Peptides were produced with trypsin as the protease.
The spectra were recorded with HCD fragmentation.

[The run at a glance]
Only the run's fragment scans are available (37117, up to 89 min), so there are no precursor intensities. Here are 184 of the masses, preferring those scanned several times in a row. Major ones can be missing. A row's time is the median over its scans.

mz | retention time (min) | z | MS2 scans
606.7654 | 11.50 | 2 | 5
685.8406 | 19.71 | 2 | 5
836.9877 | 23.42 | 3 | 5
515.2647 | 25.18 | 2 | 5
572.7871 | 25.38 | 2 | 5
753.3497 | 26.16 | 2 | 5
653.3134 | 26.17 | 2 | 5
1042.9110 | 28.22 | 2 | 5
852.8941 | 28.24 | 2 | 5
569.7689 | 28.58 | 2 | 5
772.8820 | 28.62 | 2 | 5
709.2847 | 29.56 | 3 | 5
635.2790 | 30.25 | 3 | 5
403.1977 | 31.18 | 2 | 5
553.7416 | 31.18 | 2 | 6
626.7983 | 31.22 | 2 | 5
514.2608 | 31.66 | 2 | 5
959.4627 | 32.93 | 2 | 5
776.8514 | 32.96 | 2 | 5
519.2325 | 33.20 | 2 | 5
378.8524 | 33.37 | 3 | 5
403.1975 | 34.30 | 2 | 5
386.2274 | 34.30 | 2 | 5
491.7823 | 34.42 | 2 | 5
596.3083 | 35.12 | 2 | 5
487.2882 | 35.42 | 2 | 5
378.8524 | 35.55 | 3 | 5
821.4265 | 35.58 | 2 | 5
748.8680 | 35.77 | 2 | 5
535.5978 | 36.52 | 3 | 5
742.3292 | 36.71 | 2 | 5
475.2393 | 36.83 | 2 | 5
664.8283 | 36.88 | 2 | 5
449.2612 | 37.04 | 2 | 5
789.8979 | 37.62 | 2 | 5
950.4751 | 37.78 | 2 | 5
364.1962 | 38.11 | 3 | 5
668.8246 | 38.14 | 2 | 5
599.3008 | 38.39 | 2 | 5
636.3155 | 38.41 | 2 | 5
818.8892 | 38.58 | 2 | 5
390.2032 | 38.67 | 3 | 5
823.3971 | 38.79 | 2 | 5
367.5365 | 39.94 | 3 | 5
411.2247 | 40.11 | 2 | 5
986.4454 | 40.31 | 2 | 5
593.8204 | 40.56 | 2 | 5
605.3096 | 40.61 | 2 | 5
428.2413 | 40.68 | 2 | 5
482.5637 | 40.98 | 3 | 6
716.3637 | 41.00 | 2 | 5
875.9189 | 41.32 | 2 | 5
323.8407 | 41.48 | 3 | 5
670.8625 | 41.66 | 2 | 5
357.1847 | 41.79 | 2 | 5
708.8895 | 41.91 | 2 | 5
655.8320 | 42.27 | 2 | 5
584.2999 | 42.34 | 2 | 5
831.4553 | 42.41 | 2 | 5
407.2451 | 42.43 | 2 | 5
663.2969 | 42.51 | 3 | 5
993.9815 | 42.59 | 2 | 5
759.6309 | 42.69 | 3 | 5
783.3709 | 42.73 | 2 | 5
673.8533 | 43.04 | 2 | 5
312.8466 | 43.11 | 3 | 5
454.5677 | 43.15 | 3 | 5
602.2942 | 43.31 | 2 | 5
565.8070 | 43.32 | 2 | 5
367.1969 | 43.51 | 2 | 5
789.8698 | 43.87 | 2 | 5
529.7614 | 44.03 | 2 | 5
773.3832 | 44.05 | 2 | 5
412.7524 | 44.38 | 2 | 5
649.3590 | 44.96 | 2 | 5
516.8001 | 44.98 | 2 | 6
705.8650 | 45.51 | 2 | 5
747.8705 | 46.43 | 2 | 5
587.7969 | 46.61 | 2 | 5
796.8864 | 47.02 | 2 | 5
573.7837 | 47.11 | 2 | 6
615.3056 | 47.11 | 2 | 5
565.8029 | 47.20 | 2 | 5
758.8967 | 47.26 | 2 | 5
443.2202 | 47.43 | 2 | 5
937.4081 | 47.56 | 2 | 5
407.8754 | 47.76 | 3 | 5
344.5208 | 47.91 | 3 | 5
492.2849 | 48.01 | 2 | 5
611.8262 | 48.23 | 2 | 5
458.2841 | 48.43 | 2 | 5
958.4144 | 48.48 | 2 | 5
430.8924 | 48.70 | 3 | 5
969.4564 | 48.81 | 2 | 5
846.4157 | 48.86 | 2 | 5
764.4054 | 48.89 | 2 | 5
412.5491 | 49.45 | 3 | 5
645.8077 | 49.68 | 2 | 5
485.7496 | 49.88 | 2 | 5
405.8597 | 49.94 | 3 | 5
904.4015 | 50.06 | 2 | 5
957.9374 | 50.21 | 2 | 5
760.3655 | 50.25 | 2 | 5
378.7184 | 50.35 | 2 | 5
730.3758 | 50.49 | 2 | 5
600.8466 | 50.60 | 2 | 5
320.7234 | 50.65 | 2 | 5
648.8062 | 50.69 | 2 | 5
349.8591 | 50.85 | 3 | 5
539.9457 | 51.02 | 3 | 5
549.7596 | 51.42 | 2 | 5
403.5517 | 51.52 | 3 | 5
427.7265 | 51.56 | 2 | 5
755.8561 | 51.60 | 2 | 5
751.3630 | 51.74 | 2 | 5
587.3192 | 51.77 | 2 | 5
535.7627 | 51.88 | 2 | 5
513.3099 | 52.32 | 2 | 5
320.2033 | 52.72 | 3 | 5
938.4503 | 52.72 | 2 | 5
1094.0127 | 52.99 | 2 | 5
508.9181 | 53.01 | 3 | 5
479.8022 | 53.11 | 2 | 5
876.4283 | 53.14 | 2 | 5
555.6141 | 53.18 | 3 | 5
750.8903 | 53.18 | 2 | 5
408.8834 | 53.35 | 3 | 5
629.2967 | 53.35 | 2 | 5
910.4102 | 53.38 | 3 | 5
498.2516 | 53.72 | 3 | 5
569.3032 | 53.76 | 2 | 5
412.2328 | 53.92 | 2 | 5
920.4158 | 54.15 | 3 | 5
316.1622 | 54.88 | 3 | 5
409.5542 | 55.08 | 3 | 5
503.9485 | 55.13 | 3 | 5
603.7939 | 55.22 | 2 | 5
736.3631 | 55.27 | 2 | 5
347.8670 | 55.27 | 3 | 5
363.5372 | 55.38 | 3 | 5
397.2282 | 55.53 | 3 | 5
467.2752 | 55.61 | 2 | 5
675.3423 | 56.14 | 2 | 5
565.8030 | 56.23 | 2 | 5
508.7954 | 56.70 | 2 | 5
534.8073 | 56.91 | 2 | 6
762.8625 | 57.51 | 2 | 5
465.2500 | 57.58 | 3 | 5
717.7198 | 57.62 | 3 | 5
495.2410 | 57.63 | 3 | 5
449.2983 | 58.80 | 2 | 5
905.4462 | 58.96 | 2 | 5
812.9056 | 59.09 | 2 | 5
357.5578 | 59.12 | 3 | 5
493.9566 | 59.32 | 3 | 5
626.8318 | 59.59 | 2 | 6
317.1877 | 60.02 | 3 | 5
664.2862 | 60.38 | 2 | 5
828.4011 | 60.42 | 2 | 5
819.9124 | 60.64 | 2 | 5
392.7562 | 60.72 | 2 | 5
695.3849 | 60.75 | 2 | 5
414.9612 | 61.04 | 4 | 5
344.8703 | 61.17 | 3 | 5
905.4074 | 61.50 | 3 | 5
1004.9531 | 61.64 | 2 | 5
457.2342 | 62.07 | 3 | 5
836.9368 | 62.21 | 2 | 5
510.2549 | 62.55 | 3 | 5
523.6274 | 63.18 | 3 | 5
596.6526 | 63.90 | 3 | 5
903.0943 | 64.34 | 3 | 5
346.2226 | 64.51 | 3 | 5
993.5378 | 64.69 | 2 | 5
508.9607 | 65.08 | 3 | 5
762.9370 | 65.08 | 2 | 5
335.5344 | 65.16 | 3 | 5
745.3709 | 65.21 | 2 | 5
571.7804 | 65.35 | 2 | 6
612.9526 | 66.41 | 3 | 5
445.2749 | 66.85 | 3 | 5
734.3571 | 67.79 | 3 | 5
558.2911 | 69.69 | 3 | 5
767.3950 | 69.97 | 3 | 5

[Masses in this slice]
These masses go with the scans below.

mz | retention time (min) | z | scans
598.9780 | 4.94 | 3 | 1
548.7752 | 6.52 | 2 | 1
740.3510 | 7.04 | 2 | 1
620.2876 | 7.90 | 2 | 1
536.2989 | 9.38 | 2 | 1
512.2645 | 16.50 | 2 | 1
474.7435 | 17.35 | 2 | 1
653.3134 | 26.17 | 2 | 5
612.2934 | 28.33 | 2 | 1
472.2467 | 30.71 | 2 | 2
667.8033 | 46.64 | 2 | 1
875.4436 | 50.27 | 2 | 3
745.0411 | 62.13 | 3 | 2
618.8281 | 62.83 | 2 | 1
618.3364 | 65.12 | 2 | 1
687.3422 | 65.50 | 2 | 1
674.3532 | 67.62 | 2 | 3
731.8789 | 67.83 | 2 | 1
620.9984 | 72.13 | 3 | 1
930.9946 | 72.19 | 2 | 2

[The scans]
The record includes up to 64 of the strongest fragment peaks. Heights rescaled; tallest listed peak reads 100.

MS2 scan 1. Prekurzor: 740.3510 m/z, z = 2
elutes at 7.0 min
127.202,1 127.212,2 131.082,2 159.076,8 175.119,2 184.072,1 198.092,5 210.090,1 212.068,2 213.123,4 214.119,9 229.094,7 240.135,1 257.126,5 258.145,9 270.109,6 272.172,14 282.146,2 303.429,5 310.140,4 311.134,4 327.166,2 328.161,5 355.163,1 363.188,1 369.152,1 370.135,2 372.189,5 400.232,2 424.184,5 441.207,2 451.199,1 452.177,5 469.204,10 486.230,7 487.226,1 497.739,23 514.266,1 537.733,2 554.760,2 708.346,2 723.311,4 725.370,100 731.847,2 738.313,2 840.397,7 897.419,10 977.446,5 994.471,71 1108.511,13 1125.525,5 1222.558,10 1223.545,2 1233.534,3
Fragment assignments: 131.082 a2, 159.076 b2, 175.119 y1, 214.119 internal-VN, 229.094 internal-NN, 240.135 b3-18, 258.145 b3, 270.109 internal-PGD, 272.172 y2, 328.161 internal-VNN, 355.163 b4-17, 372.189 b4, 400.232 y3, 469.204 b5-17, 486.230 b5, 497.739 y9^2, 554.760 y10^2, 708.346 y6-17, 725.370 y6, 738.313 b8-17, 840.397 y7, 897.419 y8, 977.446 y9-17, 994.471 y9, 1108.511 y10, 1222.558 y11
Proposed peptide: SAVNNPGDPNNQPR [99%]

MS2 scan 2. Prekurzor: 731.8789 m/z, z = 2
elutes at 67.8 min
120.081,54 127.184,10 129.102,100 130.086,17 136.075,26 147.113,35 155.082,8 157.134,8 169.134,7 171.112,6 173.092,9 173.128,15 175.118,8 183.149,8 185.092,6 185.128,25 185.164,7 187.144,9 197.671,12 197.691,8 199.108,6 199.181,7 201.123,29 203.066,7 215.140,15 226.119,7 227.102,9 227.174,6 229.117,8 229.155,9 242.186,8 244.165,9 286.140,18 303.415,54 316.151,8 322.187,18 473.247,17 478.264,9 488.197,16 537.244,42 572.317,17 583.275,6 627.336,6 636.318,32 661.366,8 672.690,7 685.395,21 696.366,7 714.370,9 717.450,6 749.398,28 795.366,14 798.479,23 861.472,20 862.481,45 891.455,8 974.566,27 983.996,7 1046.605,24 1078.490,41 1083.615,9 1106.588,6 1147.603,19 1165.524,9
Fragment assignments: 175.118 y1, 203.066 b2, 286.140 internal-DIG, 316.151 b3, 473.247 y5-64, 488.197 b5, 537.244 y5, 572.317 y6-64, 583.275 b6-18, 636.318 y6, 685.395 y7-64, 696.366 b7-18, 714.370 b7, 749.398 y7, 798.479 y8-64, 862.481 y8, 1083.615 y11-64, 1147.603 y11
Proposed peptide: SDIGDILLVGGM[+15.9949]TR [99%]

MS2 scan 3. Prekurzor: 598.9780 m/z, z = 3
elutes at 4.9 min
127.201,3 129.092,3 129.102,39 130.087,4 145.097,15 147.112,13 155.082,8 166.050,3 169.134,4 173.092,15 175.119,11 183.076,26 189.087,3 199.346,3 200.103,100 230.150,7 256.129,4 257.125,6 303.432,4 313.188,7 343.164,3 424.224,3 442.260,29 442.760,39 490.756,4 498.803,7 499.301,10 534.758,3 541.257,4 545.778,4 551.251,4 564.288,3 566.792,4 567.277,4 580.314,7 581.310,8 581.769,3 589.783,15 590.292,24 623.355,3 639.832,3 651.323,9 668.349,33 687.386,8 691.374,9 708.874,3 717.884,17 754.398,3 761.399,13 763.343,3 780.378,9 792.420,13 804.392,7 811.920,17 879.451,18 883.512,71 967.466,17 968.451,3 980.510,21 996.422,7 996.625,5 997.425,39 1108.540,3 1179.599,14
Fragment assignments: 129.102 y1-18, 130.087 y1-17, 145.097 a2, 147.112 y1, 155.082 b2-18, 173.092 b2, 256.129 b3-18, 343.164 b4-18, 490.756 y10^2, 545.778 y11-18^2, 590.292 y12^2, 639.832 y13^2, 668.349 y14^2, 691.374 y7, 708.874 y15-18^2, 717.884 y15^2, 761.399 y16^2, 792.420 y8, 811.920 y17^2, 879.451 y9, 980.510 y10, 1108.540 y11, 1179.599 y12
Proposed peptide: ATTSVGVAQTSTGSGQSKK [99%]

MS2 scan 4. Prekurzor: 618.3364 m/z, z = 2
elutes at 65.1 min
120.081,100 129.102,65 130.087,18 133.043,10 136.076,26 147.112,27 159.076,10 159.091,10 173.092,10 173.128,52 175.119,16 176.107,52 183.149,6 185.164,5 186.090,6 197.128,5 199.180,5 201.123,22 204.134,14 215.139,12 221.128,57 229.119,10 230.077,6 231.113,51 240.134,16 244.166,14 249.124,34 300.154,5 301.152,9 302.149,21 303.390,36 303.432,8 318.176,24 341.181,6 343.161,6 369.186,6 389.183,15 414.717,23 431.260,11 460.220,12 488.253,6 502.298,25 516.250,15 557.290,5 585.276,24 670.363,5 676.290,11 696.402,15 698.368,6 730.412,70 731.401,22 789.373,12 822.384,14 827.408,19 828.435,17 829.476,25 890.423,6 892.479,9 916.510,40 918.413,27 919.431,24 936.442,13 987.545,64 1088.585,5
Fragment assignments: 120.081 F immonium, 129.102 y1-18, 130.087 y1-17, 147.112 y1, 159.076 internal-AS, 173.092 internal-TA, 201.123 internal-LD-28, 204.134 y2, 221.128 a2, 229.119 internal-LD, 231.113 b2-18, 249.124 b2, 300.154 internal-LDA, 301.152 y3-17, 302.149 b3-18, 318.176 y3, 389.183 b4-18, 431.260 y4, 488.253 b5-18, 502.298 y5, 730.412 y7, 829.476 y8, 916.510 y9, 987.545 y10, 1088.585 y11
Proposed peptide: FTASVLDALNGK [99%]

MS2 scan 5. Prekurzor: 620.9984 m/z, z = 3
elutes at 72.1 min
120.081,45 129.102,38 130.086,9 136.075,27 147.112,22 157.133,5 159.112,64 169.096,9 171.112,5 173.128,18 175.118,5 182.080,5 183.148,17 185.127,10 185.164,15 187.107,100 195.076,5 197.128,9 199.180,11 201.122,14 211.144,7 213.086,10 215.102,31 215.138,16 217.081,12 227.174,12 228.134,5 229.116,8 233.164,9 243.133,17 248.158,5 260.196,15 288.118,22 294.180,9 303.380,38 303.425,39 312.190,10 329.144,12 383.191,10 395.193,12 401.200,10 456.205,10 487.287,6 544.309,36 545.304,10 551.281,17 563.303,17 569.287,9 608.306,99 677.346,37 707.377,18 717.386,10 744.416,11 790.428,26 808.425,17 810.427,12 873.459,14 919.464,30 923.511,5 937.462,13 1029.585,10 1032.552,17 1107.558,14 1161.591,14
Fragment assignments: 129.102 y1-18, 130.086 y1-17, 147.112 y1, 159.112 a2, 169.096 b2-18, 187.107 b2, 260.196 y2, 288.118 internal-SEA, 401.200 internal-SEAL, 456.205 b5-18, 563.303 y5, 569.287 b6-18, 677.346 y6, 790.428 y7, 919.464 y8, 1032.552 y9, 1161.591 y10
Proposed peptide: SVSEALLELELNSTDLK [99%]

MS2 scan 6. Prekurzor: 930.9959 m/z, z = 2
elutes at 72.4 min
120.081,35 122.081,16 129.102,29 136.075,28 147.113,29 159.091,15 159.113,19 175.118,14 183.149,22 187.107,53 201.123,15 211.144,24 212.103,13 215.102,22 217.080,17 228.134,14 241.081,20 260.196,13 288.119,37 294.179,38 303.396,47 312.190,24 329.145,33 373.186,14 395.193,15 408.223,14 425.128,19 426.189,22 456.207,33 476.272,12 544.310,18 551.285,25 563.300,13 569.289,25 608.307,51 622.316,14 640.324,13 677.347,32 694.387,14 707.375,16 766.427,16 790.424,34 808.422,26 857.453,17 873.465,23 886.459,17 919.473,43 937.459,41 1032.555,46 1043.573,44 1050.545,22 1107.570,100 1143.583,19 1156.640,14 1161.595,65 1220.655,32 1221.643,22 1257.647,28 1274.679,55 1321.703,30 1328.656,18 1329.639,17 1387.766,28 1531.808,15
The same neutral mass as scan 5, in a different charge state and at about the same time. Shared peaks include scan 5's y1, y2, y5, y6, y7, y8, y9 and y10.
Fragment assignments: 129.102 y1-18, 147.113 y1, 159.113 a2, 187.107 b2, 260.196 y2, 288.119 internal-SEA, 456.207 b5-18, 476.272 y4, 563.300 y5, 569.289 b6-18, 677.347 y6, 694.387 y12^2, 790.424 y7, 919.473 y8, 1032.555 y9, 1143.583 y10-18, 1161.595 y10, 1257.647 y11-17, 1274.679 y11, 1387.766 y12
Proposed peptide: SVSEALLELELNSTDLK [99%]

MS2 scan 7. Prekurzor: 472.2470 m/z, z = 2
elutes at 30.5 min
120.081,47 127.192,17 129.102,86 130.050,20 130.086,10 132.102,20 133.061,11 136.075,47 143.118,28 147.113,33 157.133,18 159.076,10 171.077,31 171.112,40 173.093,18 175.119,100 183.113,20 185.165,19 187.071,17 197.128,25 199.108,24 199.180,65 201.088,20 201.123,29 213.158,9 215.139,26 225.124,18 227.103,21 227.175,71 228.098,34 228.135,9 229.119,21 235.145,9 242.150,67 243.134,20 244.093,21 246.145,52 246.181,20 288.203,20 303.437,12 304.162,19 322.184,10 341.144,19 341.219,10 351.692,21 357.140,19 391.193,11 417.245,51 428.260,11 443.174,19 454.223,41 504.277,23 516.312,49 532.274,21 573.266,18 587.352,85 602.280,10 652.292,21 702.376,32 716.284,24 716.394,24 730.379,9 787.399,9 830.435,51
Fragment assignments: 171.077 b2, 175.119 y1, 228.098 b3, 244.093 internal-GGE, 304.162 y2, 357.140 b4, 417.245 y3, 516.312 y4, 587.352 y5, 716.394 y6, 830.435 y8
Proposed peptide: [+42.0106]-AGGEAVLER [99%]

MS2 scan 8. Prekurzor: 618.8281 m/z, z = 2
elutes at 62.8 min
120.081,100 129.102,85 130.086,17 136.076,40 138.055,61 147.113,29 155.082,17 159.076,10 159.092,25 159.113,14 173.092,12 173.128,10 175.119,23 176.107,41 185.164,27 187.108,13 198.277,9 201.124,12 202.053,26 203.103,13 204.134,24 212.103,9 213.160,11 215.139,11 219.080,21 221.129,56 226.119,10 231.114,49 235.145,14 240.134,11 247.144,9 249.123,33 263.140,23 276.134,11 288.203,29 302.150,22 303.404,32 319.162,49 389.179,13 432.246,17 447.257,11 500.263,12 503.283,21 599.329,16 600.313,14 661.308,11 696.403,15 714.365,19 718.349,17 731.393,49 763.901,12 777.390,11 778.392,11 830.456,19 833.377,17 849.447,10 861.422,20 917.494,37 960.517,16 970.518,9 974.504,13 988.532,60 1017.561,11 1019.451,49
Relative to scan 4, this peptide measures about 0.98 Da heavier. Recurring here: scan 4's b2, y1 and y2. Moved by the same mass: that scan's y3 to 319.162, y4 to 432.246, y5 to 503.283, y7 to 731.393, y8 to 830.456.
Fragment assignments: 120.081 F immonium, 129.102 y1-18, 130.086 y1-17, 147.113 y1, 155.082 internal-TA-18, 159.076 internal-AS, 173.092 internal-TA, 185.164 internal-VL-28, 187.108 y2-17, 204.134 y2, 213.160 internal-VL, 221.129 a2, 231.114 b2-18, 249.123 b2, 302.150 b3-18, 319.162 y3, 389.179 b4-18, 432.246 y4, 503.283 y5, 714.365 y7-17, 731.393 y7, 830.456 y8, 917.494 y9, 970.518 y10-18, 988.532 y10
Proposed peptide: FTASVLDALN[+0.9840]GK [99%]

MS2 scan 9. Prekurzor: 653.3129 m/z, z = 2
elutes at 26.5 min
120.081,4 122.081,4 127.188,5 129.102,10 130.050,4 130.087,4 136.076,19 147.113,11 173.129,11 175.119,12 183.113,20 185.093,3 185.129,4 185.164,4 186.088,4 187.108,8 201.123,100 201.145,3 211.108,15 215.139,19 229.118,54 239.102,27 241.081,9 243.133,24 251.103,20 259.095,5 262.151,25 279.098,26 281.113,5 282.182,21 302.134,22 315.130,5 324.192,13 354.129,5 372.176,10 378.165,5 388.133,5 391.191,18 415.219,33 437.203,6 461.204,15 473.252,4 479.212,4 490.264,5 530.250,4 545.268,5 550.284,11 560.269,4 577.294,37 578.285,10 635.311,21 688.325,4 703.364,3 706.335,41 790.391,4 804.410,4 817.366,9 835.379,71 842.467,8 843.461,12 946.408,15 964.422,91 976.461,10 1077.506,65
Fragment assignments: 175.119 y1, 187.108 internal-SV, 201.123 a2, 211.108 b2-18, 215.139 internal-IE-28, 229.118 b2, 241.081 internal-EE-18, 243.133 internal-IE, 259.095 internal-EE, 262.151 y2, 324.192 b3-18, 372.176 internal-IEE, 388.133 internal-EEE, 391.191 y3, 490.264 y4, 530.250 y9-18^2, 560.269 y5-17, 577.294 y5, 688.325 y6-18, 706.335 y6, 817.366 y7-18, 835.379 y7, 946.408 y8-18, 964.422 y8, 1077.506 y9
Proposed peptide: EVIEEESVESR [99%]

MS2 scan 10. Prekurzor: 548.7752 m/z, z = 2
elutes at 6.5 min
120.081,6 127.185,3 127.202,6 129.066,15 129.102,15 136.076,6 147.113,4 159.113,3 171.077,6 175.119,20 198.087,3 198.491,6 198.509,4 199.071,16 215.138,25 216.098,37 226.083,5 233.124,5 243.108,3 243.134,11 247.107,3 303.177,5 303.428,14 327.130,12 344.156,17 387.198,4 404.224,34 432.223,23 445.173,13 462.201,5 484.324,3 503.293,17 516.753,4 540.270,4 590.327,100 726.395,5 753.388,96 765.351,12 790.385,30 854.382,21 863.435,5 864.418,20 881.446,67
Fragment assignments: 136.076 Y immonium, 175.119 y1, 198.087 b2-18, 199.071 b2-17, 216.098 b2, 243.108 internal-NQ, 303.177 y2, 327.130 b3-17, 344.156 b3, 387.198 y3-17, 404.224 y3, 432.223 y7-18^2, 503.293 y4, 590.327 y5, 753.388 y6, 863.435 y7-18, 864.418 y7-17, 881.446 y7
Proposed peptide: TNQYSVTQR [99%]

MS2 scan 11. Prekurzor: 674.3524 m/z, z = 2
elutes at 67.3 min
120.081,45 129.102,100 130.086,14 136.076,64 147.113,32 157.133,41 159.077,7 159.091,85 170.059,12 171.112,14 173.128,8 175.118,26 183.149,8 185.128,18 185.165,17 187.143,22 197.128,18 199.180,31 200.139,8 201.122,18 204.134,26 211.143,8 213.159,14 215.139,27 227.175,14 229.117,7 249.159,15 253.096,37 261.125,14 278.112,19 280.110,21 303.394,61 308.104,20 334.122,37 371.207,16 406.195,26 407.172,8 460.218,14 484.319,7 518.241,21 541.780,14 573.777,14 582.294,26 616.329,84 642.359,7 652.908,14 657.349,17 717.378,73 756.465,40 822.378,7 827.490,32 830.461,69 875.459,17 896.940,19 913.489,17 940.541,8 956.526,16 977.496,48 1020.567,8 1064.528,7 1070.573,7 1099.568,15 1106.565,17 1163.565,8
Fragment assignments: 129.102 y1-18, 130.086 y1-17, 147.113 y1, 157.133 a2, 159.091 W immonium, 185.128 b2, 204.134 y2, 371.207 b3, 406.195 y4, 518.241 b4, 573.777 y10-17^2, 582.294 y10^2, 616.329 y6, 717.378 y7, 830.461 y8, 977.496 y9, 1163.565 y10
Proposed peptide: AIWM[+15.9949]ITPLSDGK [99%]

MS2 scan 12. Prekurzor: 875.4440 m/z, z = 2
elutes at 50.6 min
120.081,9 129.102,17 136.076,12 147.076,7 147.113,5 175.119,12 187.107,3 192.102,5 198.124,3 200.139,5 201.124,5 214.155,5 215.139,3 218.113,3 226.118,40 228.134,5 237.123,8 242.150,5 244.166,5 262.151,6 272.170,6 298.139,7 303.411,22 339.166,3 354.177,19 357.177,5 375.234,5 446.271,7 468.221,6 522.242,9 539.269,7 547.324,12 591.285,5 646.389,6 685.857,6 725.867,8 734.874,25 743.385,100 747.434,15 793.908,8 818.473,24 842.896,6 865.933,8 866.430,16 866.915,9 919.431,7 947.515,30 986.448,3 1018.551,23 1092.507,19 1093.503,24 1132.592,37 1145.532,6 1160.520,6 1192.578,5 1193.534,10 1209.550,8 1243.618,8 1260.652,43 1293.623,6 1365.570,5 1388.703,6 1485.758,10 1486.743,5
Fragment assignments: 136.076 Y immonium, 175.119 y1, 237.123 a2, 262.151 y2, 375.234 y3, 446.271 y4, 547.324 y5, 646.389 y6, 685.857 y13-18^2, 734.874 y14-17^2, 743.385 y14^2, 747.434 y7, 793.908 y15^2, 818.473 y8, 866.430 parent-18^2, 1388.703 y13, 1485.758 y14
Proposed peptide: YTPEQNAQATVTALSR [90%]; else YTPQENAQATVTALSR [5%]
The peaks leave doubt about the order of one residue pair.

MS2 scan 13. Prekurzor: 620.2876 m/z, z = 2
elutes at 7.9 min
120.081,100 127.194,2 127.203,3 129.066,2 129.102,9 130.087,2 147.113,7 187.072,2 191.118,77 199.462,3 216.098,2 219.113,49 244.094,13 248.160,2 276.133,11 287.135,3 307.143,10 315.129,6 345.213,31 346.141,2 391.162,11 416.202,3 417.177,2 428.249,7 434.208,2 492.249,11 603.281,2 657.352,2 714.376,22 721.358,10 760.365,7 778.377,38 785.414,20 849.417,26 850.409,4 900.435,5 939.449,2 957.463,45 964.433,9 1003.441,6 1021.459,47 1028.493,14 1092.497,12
Fragment assignments: 120.081 F immonium, 129.066 internal-AG, 129.102 y1-18, 130.087 y1-17, 147.113 y1, 187.072 internal-DA, 191.118 a2, 219.113 b2, 244.094 internal-AGD, 248.160 y2, 276.133 b3, 287.135 internal-GTQ, 315.129 internal-AGDA, 345.213 y3, 346.141 internal-M[+15.9949]PT, 391.162 b4, 416.202 y8-18^2, 428.249 y4-64, 492.249 y4, 603.281 y5-17, 714.376 y7-64, 721.358 y6, 760.365 y7-18, 778.377 y7, 785.414 y8-64, 849.417 y8, 957.463 y10-64, 964.433 y9, 1003.441 y10-18, 1021.459 y10, 1092.497 y11
Proposed peptide: FAGDAGTQM[+15.9949]PTK [99%]

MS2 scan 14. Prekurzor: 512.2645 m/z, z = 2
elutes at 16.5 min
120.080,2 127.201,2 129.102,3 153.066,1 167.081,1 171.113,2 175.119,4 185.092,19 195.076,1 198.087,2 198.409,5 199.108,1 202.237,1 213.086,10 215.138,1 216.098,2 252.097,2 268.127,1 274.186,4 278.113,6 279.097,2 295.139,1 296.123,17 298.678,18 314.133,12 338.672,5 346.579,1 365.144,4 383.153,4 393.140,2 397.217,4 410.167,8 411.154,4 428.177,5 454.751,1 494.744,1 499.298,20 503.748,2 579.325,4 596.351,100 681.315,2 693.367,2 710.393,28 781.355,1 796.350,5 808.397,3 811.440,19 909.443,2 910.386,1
Fragment assignments: 171.113 internal-PT-28, 175.119 y1, 185.092 a2, 195.076 b2-18, 198.087 internal-TN-18, 199.108 internal-PT, 213.086 b2, 216.098 internal-TN, 296.123 b3-18, 298.678 y5^2, 314.133 b3, 397.217 y7-18^2, 410.167 b4-18, 411.154 b4-17, 428.177 b4, 454.751 y8^2, 499.298 y4, 503.748 parent-17^2, 579.325 y5-17, 596.351 y5, 693.367 y6-17, 710.393 y6, 811.440 y7
Proposed peptide: DPTNPPNLR [99%]

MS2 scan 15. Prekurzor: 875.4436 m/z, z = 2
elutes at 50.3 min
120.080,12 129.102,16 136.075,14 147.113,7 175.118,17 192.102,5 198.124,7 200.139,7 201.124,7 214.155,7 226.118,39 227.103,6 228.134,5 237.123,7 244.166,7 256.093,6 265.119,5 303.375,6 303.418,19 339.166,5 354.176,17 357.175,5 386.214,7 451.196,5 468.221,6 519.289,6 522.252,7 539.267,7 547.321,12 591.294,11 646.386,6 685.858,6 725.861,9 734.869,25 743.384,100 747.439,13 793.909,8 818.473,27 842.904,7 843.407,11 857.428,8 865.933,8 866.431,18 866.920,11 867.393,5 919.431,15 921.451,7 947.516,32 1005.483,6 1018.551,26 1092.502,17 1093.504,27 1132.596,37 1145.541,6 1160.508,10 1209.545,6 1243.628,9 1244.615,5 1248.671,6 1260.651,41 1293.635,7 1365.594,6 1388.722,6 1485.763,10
The same precursor as scan 12 and at about the same time. Recurring here: scan 12's y5, y6, y7, y8, y13, y14, y14^2 and y15^2.
Fragment assignments: 136.075 Y immonium, 175.118 y1, 237.123 a2, 265.119 b2, 547.321 y5, 646.386 y6, 685.858 y13-18^2, 734.869 y14-17^2, 743.384 y14^2, 747.439 y7, 793.909 y15^2, 818.473 y8, 866.431 parent-18^2, 866.920 parent-17^2, 1388.722 y13, 1485.763 y14
Proposed peptide: YTPEQNAQATVTALSR [95%]

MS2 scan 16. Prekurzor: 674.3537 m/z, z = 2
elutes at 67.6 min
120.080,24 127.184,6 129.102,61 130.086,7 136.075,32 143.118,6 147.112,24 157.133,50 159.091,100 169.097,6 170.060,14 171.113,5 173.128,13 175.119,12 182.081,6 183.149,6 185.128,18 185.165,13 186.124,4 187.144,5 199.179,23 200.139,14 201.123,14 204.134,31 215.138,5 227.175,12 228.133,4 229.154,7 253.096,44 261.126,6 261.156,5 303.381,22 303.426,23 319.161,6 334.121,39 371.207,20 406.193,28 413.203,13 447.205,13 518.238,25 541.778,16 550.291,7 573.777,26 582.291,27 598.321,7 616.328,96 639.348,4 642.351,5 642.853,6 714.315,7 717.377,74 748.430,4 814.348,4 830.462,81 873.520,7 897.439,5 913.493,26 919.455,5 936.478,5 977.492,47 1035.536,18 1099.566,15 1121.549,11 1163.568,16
The same precursor as scan 11 and at about the same time. Recurring here: that scan's y2, y4, y6, y7, y8, y9, y10 and y10^2.
Fragment assignments: 129.102 y1-18, 130.086 y1-17, 147.112 y1, 157.133 a2, 159.091 W immonium, 173.128 internal-LS-28, 185.128 b2, 186.124 y2-18, 187.144 internal-IT-28, 201.123 internal-LS, 204.134 y2, 215.138 internal-IT, 261.126 internal-M[+15.9949]I, 319.161 y3, 334.121 internal-WM[+15.9949], 371.207 b3, 406.193 y4, 413.203 internal-PLSD, 447.205 internal-IWM[+15.9949], 518.238 b4, 550.291 y10-64^2, 573.777 y10-17^2, 582.291 y10^2, 598.321 y6-18, 616.328 y6, 642.351 parent-64^2, 642.853 parent-64^2 13C, 717.377 y7, 830.462 y8, 913.493 y9-64, 977.492 y9, 1163.568 y10
Proposed peptide: AIWM[+15.9949]ITPLSDGK [99%]

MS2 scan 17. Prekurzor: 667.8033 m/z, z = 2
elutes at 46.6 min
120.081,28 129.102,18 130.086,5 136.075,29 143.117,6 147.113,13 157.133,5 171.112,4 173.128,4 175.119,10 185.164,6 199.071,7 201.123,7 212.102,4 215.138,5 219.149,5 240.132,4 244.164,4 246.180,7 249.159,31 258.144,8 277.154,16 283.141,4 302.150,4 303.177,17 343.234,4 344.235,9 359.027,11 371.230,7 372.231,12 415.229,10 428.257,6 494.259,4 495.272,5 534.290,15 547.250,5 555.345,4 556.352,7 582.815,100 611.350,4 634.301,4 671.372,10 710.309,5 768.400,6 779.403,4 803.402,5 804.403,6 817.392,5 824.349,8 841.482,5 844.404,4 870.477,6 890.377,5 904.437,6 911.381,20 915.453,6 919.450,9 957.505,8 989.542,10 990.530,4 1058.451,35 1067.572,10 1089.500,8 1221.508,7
Fragment assignments: 120.081 F immonium, 136.075 Y immonium, 175.119 y1, 249.159 a2, 277.154 b2, 303.177 y2, 547.250 y4, 710.309 y5, 824.349 y6, 911.381 y7, 1058.451 y8, 1221.508 y9
Proposed peptide: IYFSNYEDQR [99%]

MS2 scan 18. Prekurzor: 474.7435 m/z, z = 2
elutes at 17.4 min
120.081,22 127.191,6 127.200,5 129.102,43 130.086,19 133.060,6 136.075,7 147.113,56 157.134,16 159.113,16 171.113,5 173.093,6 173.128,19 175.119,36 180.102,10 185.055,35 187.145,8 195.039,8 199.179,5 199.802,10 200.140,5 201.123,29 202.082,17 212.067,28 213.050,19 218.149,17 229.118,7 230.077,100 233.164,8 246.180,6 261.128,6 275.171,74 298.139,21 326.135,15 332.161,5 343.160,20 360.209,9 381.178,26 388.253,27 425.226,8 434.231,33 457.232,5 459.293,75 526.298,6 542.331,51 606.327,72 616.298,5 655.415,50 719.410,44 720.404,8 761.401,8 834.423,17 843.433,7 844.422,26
Fragment assignments: 129.102 y1-18, 130.086 y1-17, 147.113 y1, 171.113 internal-IG, 200.140 y2-18, 201.123 y2-17, 202.082 a2, 212.067 b2-18, 213.050 b2-17, 218.149 y2, 230.077 b2, 261.128 internal-LM[+15.9949], 275.171 y3, 326.135 b3-17, 332.161 internal-LM[+15.9949]A, 343.160 b3, 360.209 y7^2, 388.253 y4, 459.293 y5, 542.331 y6-64, 606.327 y6, 655.415 y7-64, 719.410 y7
Proposed peptide: DNLM[+15.9949]AIGAK [99%]

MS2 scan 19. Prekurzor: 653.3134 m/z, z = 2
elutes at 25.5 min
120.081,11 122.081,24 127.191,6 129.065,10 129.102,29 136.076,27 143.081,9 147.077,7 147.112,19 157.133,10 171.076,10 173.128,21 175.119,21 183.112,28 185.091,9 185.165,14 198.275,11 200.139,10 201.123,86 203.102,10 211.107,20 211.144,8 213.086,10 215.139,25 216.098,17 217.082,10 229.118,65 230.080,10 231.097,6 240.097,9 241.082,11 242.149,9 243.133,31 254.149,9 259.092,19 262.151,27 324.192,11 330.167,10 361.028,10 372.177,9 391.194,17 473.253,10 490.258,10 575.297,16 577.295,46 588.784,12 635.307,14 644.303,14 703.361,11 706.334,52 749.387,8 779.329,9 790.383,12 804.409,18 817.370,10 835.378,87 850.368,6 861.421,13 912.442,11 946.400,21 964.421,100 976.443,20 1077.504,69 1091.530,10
The same precursor as scan 9. The peaks in common include that scan's y2, y3, y4, y5, y6, y7, y8 and y9.
Fragment assignments: 175.119 y1, 201.123 a2, 211.107 b2-18, 215.139 internal-IE-28, 217.082 internal-ES, 229.118 b2, 231.097 internal-EE-28, 241.082 internal-EE-18, 243.133 internal-IE, 259.092 internal-EE, 262.151 y2, 324.192 b3-18, 372.177 internal-IEE, 391.194 y3, 490.258 y4, 577.295 y5, 644.303 parent-18^2, 706.334 y6, 817.370 y7-18, 835.378 y7, 964.421 y8, 1077.504 y9
Proposed peptide: EVIEEESVESR [99%]

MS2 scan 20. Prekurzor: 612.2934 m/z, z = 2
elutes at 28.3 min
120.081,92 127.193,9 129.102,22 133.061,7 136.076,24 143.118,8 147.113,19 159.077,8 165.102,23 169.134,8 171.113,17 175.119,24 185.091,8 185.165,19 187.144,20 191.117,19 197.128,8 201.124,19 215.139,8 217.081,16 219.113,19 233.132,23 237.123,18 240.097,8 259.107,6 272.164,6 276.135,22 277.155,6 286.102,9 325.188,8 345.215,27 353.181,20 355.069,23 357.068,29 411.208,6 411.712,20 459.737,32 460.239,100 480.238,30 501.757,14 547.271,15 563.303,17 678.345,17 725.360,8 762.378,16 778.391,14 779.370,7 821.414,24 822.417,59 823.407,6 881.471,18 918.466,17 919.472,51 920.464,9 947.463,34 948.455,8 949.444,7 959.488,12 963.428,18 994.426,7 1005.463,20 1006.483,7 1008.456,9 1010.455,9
Relative to scan 13, this peptide measures about 15.99 Da lighter. Shared peaks include that scan's b2, b3, y1 and y3. Moved by the same mass: scan 13's y7 to 762.378, y9 to 948.455, y10 to 1005.463.
Fragment assignments: 120.081 F immonium, 129.102 y1-18, 147.113 y1, 191.117 a2, 219.113 b2, 276.135 b3, 345.215 y3, 353.181 y6^2, 762.378 y7, 948.455 y9, 1005.463 y10
Proposed peptide: FAGDAGTQMPTK [99%]

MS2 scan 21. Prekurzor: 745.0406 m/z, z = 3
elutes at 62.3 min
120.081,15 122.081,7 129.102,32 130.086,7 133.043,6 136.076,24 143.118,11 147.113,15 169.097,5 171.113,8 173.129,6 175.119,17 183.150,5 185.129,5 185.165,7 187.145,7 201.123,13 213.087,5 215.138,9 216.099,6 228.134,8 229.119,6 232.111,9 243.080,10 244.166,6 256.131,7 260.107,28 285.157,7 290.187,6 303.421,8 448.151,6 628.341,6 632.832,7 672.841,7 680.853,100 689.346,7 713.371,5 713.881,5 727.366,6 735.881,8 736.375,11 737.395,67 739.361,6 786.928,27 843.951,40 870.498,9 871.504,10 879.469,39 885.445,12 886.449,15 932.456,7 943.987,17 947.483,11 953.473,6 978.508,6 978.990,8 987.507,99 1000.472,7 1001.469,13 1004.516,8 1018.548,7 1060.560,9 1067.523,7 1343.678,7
Fragment assignments: 120.081 F immonium, 133.043 C(cam) immonium, 175.119 y1, 216.099 internal-TN, 232.111 a2, 260.107 b2, 285.157 internal-ANV, 448.151 internal-C[+57.0215]SEA, 680.853 y12^2, 737.395 y13^2, 739.361 parent-17^3, 786.928 y14^2, 843.951 y15^2, 879.469 y16^2, 943.987 y17^2, 978.508 y18-18^2, 978.990 y18-17^2, 987.507 y18^2, 1067.523 y19^2, 1343.678 y12-17
Proposed peptide: VC[+57.0215]SEANVIPSSTNPTRPFTR [90%]

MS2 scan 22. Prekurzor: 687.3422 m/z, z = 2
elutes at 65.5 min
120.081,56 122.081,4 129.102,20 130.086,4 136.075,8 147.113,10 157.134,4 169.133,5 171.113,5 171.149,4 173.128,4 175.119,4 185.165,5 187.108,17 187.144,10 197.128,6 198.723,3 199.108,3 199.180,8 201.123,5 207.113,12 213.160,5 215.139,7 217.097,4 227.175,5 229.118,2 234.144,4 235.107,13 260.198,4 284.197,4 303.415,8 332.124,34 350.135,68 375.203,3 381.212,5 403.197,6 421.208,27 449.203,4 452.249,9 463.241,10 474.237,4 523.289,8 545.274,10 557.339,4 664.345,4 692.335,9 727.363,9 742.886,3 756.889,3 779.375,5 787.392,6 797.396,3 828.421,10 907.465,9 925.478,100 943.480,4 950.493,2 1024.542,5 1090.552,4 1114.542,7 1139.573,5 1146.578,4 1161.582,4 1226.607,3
Fragment assignments: 120.081 F immonium, 129.102 y1-18, 130.086 y1-17, 147.113 y1, 169.133 internal-VP-28, 171.113 internal-PT-28, 197.128 internal-VP, 199.108 internal-PT, 207.113 a2, 217.097 b2-18, 234.144 y2, 235.107 b2, 332.124 b3-18, 350.135 b3, 381.212 y3, 403.197 internal-PTGF, 421.208 a4, 449.203 b4, 452.249 y4, 463.241 y9^2, 474.237 internal-PTGFA, 523.289 y5, 545.274 internal-PTGFAA, 828.421 y8, 907.465 y9-18, 925.478 y9, 1024.542 y10, 1139.573 y11, 1226.607 y12
Proposed peptide: FSDVPTGFAAFSK [99%]

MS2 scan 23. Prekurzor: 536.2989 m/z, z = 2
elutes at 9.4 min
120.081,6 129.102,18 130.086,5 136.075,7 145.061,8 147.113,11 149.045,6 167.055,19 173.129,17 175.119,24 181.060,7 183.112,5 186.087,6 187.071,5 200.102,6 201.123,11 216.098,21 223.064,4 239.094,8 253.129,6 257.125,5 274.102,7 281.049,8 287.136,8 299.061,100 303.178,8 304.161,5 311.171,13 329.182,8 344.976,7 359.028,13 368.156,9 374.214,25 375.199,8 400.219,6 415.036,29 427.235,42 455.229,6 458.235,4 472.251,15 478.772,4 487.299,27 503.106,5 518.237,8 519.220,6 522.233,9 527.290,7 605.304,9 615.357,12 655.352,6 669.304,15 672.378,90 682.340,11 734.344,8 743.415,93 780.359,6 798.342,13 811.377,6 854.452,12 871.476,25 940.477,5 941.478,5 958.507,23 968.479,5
Fragment assignments: 173.129 a2, 175.119 y1, 183.112 b2-18, 186.087 internal-GQ, 200.102 internal-QA, 201.123 b2, 216.098 internal-SQ, 257.125 internal-QAG, 287.136 internal-SQA, 303.178 y2, 311.171 b3-18, 329.182 b3, 374.214 y3, 400.219 b4, 487.299 y4, 527.290 parent-18^2, 615.357 y5, 655.352 y6-17, 672.378 y6, 743.415 y7, 854.452 y8-17, 871.476 y8, 941.478 y9-17, 958.507 y9
Proposed peptide: LSQAGQLAQR [99%]
Likely co-fragmented peptide: SGEEFM[+15.9949]AER (2+), giving 145.061 b2, 274.102 b3, 304.161 y2, 375.199 y3, 522.233 y4, 669.304 y5, 798.342 y6

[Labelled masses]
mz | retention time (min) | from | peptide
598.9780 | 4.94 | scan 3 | ATTSVGVAQTSTGSGQSKK
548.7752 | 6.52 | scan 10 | TNQYSVTQR
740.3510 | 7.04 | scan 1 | SAVNNPGDPNNQPR
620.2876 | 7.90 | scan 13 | FAGDAGTQM[+15.9949]PTK
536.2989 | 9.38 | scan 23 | LSQAGQLAQR
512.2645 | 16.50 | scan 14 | DPTNPPNLR
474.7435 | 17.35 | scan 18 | DNLM[+15.9949]AIGAK
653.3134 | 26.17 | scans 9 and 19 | EVIEEESVESR
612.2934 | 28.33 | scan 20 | FAGDAGTQMPTK
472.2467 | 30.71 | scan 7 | [+42.0106]-AGGEAVLER
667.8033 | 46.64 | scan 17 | IYFSNYEDQR
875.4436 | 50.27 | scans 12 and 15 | YTPEQNAQATVTALSR
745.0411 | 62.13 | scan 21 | VC[+57.0215]SEANVIPSSTNPTRPFTR
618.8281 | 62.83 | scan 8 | FTASVLDALN[+0.9840]GK
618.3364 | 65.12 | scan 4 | FTASVLDALNGK
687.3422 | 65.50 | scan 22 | FSDVPTGFAAFSK
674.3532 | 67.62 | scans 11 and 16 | AIWM[+15.9949]ITPLSDGK
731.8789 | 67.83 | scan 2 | SDIGDILLVGGM[+15.9949]TR
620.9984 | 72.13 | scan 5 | SVSEALLELELNSTDLK
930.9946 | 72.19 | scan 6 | SVSEALLELELNSTDLK